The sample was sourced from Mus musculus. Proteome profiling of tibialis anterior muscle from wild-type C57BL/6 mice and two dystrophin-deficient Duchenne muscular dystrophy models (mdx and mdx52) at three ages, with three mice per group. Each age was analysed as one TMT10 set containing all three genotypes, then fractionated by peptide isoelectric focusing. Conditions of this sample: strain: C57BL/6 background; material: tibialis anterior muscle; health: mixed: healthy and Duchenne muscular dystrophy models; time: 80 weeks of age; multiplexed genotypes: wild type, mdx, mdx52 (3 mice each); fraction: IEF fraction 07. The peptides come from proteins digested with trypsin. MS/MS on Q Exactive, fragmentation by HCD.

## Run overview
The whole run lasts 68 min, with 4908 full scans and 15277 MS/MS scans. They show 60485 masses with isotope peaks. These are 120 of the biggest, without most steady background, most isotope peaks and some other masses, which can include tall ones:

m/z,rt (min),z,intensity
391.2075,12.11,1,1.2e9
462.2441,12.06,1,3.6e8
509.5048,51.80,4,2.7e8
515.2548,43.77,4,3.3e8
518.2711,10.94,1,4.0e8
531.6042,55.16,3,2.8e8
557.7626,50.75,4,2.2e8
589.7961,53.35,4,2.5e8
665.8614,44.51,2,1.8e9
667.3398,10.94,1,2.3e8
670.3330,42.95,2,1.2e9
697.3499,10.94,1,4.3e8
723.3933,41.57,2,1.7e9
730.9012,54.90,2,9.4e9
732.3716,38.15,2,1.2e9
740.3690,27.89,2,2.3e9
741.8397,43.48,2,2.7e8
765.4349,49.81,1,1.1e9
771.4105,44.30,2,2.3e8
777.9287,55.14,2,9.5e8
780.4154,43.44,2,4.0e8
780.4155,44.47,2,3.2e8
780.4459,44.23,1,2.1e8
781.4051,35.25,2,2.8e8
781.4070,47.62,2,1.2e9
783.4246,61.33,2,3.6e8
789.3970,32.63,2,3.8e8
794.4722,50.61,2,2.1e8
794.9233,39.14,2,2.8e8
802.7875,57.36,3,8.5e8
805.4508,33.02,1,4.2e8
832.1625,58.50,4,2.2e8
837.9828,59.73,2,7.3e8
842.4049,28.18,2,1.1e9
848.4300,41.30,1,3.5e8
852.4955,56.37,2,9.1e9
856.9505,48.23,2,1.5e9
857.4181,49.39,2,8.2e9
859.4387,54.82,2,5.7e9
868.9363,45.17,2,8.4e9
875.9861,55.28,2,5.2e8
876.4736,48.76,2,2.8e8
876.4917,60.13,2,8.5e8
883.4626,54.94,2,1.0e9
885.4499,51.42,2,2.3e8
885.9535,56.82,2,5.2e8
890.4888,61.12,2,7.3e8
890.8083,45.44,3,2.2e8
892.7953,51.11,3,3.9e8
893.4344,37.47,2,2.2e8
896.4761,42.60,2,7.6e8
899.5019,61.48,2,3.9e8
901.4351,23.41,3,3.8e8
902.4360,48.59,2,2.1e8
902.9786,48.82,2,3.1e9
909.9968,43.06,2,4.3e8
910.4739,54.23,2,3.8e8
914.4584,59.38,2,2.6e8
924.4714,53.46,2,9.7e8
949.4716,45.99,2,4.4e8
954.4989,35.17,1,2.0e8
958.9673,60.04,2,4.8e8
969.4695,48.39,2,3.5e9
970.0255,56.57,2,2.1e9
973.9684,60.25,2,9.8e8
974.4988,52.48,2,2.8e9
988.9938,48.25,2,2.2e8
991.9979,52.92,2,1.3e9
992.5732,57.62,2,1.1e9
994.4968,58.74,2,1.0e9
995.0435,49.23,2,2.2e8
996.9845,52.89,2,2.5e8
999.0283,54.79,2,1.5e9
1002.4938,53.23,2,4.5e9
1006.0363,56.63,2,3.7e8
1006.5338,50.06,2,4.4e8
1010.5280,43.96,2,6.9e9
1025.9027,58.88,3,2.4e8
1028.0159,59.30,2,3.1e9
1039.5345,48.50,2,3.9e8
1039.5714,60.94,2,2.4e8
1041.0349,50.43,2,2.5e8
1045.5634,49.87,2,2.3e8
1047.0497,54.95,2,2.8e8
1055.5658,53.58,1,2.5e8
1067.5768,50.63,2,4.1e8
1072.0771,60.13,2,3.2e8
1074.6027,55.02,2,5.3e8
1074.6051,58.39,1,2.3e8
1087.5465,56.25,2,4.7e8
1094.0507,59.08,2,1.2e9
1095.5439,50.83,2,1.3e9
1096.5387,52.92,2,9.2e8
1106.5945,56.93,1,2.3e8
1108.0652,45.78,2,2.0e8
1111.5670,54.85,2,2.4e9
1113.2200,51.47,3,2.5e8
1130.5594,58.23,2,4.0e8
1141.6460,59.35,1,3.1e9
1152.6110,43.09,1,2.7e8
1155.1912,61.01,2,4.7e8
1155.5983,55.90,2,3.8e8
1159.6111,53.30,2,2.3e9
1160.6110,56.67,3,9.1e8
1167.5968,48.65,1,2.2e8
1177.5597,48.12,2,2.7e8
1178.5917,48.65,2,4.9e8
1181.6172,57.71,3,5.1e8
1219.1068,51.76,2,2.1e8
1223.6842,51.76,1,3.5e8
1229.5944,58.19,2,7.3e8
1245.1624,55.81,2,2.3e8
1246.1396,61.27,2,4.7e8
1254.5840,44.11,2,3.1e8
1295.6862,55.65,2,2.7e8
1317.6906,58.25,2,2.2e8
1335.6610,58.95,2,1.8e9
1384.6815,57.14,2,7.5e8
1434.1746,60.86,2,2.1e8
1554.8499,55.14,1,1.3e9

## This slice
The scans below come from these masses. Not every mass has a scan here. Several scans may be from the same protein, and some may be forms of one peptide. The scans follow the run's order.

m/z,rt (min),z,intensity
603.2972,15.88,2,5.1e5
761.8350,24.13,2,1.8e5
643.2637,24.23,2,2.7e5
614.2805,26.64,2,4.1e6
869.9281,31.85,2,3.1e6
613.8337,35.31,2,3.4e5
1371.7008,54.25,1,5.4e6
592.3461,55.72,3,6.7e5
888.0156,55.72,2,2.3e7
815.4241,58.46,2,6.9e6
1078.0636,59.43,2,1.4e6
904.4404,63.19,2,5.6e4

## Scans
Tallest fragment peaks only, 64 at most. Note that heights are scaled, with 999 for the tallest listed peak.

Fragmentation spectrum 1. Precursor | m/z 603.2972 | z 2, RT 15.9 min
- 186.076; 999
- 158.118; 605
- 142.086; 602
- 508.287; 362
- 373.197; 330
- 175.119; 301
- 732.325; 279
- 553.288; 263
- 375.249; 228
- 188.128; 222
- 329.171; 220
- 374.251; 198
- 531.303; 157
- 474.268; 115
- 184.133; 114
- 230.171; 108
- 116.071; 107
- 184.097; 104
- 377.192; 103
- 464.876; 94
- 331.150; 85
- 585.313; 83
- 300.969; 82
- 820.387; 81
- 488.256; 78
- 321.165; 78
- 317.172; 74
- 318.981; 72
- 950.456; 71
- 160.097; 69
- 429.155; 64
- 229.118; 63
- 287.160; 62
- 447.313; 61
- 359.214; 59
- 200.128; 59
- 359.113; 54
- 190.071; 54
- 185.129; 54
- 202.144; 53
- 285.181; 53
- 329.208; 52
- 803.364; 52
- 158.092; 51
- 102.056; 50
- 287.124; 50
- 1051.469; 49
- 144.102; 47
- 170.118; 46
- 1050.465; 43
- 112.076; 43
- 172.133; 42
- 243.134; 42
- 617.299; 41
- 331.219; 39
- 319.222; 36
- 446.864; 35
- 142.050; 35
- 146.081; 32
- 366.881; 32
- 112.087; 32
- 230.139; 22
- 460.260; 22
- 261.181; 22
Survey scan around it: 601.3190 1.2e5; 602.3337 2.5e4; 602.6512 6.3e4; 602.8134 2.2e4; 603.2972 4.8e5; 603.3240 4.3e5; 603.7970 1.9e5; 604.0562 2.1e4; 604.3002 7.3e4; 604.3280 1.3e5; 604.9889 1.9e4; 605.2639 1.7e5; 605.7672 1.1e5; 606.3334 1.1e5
Annotation:
mz,ion
175.119,y1
732.325,b4
474.268,y3
230.171,tag ion
488.256,b2
359.214,b1
803.364,b5
158.092,y1-17
102.056,imm(E)
617.299,b3
331.219,a1
112.087,imm(R-17)
460.260,a2
Best candidate: (tmt)-EEEDAK(succ)R, 40%; or anything else, 60%

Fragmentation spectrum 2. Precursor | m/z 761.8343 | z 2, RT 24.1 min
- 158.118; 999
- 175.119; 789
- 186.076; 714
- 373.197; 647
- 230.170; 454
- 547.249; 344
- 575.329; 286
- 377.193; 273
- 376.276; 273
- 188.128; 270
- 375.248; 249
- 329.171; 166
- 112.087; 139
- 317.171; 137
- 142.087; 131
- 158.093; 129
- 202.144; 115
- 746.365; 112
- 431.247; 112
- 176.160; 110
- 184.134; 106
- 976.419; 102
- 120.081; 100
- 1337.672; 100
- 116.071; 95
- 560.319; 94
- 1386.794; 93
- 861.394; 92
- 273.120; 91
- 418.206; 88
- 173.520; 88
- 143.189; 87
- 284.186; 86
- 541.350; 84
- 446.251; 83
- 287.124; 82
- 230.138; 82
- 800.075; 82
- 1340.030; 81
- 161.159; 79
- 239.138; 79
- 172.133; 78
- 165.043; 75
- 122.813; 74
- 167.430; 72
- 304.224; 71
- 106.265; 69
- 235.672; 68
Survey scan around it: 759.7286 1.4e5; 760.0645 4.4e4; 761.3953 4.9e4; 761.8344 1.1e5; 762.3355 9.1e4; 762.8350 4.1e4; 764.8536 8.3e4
Annotation:
mz,ion
175.119,y1
230.170,tag ion
547.249,y4
112.087,imm(R-17)
158.093,y1-17
746.365,b4
431.247,b2
976.419,b6
861.394,b5
273.120,y2-17
418.206,y3
Best candidate: (tmt)-SNWEDDEQDR, 99%

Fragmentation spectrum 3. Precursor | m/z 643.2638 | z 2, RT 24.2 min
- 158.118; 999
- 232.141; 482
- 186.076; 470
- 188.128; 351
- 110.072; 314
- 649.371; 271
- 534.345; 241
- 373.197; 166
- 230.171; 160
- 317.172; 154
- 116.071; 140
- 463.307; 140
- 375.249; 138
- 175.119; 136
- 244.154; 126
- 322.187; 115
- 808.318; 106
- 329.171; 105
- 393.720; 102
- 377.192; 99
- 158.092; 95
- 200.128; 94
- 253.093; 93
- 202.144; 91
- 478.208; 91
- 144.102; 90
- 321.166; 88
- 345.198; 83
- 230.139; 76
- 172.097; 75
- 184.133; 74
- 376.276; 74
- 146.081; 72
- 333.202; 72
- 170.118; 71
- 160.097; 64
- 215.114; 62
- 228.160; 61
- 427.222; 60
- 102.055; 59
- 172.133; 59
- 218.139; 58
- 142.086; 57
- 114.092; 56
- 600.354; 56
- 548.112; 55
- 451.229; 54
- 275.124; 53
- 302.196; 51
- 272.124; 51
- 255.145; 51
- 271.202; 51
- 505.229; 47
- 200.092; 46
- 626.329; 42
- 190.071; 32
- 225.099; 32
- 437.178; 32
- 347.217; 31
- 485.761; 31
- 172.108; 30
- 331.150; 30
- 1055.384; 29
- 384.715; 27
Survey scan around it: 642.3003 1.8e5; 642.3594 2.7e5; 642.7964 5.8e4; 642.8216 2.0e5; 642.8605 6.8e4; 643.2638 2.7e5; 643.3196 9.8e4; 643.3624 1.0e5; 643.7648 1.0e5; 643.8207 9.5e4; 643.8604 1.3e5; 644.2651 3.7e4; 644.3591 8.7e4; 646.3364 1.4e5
Annotation:
mz,ion
232.141,y2
230.171,tag ion
175.119,y1
808.318,b5
158.092,y1-17
478.208,y4
345.198,b1
215.114,y2-17
505.229,b2
Best candidate: (tmt)-DC(cam)MGDMDGR, 90%

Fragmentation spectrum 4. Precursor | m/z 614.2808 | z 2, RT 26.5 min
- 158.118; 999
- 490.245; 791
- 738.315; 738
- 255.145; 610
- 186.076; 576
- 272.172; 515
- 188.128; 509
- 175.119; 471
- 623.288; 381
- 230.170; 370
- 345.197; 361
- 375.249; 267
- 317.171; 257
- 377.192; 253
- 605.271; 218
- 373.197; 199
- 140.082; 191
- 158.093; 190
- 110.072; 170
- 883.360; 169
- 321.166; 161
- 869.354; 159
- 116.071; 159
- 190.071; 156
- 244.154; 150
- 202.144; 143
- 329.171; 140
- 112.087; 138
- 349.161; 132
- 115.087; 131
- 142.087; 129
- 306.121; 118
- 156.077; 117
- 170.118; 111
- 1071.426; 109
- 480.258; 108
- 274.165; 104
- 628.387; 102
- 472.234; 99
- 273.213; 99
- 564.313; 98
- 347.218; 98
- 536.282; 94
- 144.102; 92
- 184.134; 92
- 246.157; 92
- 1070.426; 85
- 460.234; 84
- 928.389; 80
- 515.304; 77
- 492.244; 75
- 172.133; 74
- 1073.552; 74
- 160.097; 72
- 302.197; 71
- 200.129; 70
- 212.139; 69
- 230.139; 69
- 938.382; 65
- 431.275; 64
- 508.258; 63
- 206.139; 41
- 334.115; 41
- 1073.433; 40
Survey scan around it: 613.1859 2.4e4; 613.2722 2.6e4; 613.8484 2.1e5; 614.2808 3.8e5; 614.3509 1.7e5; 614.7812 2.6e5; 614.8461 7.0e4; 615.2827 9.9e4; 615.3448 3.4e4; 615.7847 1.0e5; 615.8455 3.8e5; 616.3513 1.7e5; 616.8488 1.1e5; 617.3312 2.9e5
Annotation:
mz,ion
490.245,y4
738.315,b4
255.145,y2-17
272.172,y2
175.119,y1
623.288,b3
230.170,tag ion
345.197,b1
605.271,y5
158.093,y1-17
883.360,y7
869.354,b5
112.087,imm(R-17)
472.234,y4-18
938.382,b6-18
508.258,b2
Best candidate: (tmt)-DYDDMSPR, 99%

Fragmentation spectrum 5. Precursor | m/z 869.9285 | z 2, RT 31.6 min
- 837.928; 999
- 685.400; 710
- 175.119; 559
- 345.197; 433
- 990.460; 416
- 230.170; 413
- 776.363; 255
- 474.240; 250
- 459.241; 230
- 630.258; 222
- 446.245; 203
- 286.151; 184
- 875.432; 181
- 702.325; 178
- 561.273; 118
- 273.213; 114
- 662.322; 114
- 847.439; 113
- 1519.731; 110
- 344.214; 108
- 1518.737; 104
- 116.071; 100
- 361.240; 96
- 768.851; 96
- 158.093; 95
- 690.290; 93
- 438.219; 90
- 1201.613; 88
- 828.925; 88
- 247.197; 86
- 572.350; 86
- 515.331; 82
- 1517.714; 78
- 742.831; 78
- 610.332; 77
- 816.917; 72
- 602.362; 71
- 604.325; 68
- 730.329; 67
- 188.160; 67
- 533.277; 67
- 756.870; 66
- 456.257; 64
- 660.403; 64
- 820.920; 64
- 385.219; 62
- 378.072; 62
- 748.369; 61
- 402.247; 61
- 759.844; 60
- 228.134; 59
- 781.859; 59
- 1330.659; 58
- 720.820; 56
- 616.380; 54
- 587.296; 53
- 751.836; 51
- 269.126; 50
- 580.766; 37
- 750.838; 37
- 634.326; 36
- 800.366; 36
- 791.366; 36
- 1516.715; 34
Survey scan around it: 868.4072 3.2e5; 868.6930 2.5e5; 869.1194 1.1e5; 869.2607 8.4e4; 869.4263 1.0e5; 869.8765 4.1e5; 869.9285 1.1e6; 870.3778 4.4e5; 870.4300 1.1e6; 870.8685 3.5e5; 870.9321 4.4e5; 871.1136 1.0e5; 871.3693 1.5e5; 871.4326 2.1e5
Annotation:
mz,ion
837.928,p-64^2
685.400,y6-64
175.119,y1
345.197,b1
990.460,b7
230.170,tag ion
776.363,b5
474.240,b2
446.245,a2
286.151,y2-17
875.432,b6
561.273,b3
662.322,b4
847.439,a6
158.093,y1-17
1201.613,y11-64
515.331,y4
602.362,y5
533.277,a3
385.219,y3-17
748.369,a5
402.247,y3
1330.659,y12-64
634.326,a4
Best candidate: (tmt)-DESTNVDM(ox)SLVQR, 99%

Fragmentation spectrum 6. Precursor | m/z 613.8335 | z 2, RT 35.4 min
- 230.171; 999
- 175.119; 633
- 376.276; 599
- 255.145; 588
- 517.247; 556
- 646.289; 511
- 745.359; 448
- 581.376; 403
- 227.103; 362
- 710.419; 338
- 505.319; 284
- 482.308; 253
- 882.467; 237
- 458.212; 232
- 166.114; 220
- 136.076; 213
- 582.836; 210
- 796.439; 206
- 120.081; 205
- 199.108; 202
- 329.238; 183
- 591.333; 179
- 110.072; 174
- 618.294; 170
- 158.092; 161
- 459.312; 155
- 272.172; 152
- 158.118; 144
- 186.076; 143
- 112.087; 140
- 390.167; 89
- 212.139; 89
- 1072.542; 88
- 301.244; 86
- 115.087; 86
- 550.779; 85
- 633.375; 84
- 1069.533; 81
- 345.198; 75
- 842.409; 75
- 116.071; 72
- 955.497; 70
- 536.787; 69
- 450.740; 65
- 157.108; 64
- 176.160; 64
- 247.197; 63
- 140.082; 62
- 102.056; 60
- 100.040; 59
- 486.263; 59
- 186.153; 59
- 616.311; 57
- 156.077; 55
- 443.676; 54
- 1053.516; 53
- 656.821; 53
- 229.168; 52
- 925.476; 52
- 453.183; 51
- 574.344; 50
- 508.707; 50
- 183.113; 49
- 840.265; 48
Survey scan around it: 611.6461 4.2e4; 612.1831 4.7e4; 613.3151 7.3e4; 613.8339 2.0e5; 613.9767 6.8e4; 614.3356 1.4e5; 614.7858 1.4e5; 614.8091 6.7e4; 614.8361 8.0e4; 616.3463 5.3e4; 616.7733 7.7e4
Annotation:
mz,ion
230.171,tag ion
175.119,y1
255.145,y2-17
517.247,b3
646.289,b4
745.359,b5
581.376,y5
710.419,y6
482.308,y4
882.467,y8
618.294,a4
158.092,y1-17
272.172,y2
112.087,imm(R-17)
345.198,b1
842.409,b6
955.497,b7
157.108,y1-18
102.056,imm(E)
Best candidate: (tmt)-DGDEVPLPR, 99%

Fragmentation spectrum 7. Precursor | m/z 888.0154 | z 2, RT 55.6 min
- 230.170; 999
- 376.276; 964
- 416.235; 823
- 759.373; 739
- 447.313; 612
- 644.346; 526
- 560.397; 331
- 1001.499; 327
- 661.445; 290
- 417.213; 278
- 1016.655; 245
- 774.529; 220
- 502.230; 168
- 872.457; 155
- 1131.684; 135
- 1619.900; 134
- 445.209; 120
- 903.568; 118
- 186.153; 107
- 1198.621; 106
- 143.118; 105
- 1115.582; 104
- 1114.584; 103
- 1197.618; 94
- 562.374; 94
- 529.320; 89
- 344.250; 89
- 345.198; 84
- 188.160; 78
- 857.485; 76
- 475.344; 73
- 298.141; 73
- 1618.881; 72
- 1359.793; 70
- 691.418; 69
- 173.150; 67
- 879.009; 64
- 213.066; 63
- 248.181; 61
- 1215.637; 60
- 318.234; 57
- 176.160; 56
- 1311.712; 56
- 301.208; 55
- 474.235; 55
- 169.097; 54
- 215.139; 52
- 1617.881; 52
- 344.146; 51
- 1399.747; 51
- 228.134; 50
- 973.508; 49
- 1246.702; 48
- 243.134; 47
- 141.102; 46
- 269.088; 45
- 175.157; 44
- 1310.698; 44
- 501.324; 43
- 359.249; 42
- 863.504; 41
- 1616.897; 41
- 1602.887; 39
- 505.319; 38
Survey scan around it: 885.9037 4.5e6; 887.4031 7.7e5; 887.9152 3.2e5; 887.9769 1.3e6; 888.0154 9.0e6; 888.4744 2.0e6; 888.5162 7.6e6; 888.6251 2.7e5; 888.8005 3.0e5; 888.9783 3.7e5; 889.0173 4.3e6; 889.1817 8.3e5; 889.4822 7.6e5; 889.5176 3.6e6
Annotation:
mz,ion
230.170,tag ion
376.276,y1
416.235,b2
644.346,b4
1131.684,y8
529.320,b3
1359.793,y10
879.009,p-18^2
301.208,b1
344.146,int. DID
1399.747,b11
1246.702,y9
501.324,a3
359.249,y1-17
Best candidate: (tmt)-ADIDLLTEEIGK(tmt), 90%

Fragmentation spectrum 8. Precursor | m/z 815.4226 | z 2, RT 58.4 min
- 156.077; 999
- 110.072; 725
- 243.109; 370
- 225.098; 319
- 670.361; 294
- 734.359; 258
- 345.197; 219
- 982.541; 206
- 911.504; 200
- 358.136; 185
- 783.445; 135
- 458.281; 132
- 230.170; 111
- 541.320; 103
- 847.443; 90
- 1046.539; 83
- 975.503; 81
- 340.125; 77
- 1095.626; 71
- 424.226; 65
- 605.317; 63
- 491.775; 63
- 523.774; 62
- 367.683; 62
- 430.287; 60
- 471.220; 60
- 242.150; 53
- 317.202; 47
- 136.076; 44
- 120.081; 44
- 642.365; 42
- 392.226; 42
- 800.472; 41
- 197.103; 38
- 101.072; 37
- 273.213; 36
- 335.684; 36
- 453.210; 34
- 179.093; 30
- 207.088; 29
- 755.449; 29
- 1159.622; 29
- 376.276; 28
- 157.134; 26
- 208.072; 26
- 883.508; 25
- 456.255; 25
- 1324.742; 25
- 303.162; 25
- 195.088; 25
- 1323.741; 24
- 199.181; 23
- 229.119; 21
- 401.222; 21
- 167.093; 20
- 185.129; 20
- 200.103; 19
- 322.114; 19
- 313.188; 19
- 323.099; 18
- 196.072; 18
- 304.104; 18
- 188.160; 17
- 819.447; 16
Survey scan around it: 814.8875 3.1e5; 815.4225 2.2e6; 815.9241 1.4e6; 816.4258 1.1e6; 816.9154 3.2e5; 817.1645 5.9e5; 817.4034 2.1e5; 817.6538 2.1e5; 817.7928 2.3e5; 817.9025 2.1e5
Annotation:
mz,ion
156.077,y1
110.072,imm(H)
243.109,y2
225.098,y2-18
670.361,b4-64
734.359,b4
345.197,b1
982.541,b7-64
911.504,b6-64
358.136,y3
783.445,b5-64
458.281,b2
230.170,tag ion
541.320,b3-64
847.443,b5
1046.539,b7
975.503,b6
340.125,y3-18
1095.626,b8-64
605.317,b3
430.287,a2
471.220,y4
242.150,int. LQ
317.202,a1
101.072,imm(Q)
453.210,y4-18
1159.622,b8
157.134,int. AL-28
1324.742,b10-64 iso1
1323.741,b10-64
229.119,int. ID
185.129,int. AL
200.103,int. QA
313.188,int. LQA
819.447,a5
Best candidate: (tmt)-DLM(ox)ELQALIDSH, 99%

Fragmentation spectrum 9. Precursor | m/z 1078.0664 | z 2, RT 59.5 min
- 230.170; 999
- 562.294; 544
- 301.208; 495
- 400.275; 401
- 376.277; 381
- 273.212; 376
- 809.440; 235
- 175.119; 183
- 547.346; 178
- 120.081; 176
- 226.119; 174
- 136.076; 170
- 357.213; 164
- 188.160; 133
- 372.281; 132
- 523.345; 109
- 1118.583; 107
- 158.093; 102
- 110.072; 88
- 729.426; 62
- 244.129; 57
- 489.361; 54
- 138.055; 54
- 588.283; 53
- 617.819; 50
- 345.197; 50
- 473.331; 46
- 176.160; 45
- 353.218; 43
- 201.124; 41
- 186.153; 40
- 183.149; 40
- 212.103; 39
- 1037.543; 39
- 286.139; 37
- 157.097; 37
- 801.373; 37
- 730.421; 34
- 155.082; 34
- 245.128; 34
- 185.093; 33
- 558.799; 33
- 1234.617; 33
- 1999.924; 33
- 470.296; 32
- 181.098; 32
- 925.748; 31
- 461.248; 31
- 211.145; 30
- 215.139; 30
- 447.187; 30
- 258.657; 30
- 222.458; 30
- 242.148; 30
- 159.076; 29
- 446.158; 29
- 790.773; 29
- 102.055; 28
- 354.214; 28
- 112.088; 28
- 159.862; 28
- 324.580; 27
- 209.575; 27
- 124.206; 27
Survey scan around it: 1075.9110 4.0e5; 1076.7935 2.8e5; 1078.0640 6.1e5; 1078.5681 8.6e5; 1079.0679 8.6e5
Annotation:
mz,ion
230.170,tag ion
562.294,y6
301.208,b1
400.275,b2
273.212,a1
809.440,b5
175.119,y1
547.346,b3
120.081,imm(F)
372.281,a2
1118.583,y11
158.093,y1-17
1037.543,b7
245.128,y2-17
461.248,y5
215.139,int. TL
159.076,int. AS
112.088,imm(R-17)
Best candidate: (tmt)-AVFFDLDNTLIDTAGASR, 90%

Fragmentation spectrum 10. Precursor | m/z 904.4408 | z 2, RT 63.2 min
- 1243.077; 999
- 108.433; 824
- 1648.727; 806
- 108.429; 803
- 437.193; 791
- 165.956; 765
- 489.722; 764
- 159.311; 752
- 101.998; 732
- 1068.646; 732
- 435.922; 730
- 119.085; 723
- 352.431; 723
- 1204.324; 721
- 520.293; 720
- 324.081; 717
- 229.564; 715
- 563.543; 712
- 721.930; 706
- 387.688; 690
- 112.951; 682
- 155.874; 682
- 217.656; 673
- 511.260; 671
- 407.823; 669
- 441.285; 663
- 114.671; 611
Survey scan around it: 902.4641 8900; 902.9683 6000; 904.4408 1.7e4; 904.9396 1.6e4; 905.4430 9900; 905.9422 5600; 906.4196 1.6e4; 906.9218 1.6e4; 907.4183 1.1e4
Annotation: none
Best candidate: no reliable match

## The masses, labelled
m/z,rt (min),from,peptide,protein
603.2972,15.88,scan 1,(tmt)-EEEDAK(succ)R (only a guess),"Tnnt3, if the peptide is right"
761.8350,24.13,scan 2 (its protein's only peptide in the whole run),(tmt)-SNWEDDEQDR,Dnajb6 (rests on one peptide)
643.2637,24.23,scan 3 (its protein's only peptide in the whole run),(tmt)-DC(cam)MGDMDGR,Adprh (rests on one peptide)
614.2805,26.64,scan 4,(tmt)-DYDDMSPR,Hnrnpk
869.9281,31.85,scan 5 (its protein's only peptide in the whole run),(tmt)-DESTNVDM(ox)SLVQR,Anxa11 (rests on one peptide)
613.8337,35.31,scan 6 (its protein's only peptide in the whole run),(tmt)-DGDEVPLPR,Mtx1 (rests on one peptide)
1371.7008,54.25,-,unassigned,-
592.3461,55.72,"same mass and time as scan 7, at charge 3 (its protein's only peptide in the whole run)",(tmt)-ADIDLLTEEIGK(tmt),Snx7 (rests on one peptide)
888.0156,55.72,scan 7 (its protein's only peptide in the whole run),(tmt)-ADIDLLTEEIGK(tmt),Snx7 (rests on one peptide)
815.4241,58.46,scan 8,(tmt)-DLM(ox)ELQALIDSH,Tnnt3
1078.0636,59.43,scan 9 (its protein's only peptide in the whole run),(tmt)-AVFFDLDNTLIDTAGASR,Nanp (rests on one peptide)
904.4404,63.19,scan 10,unassigned,-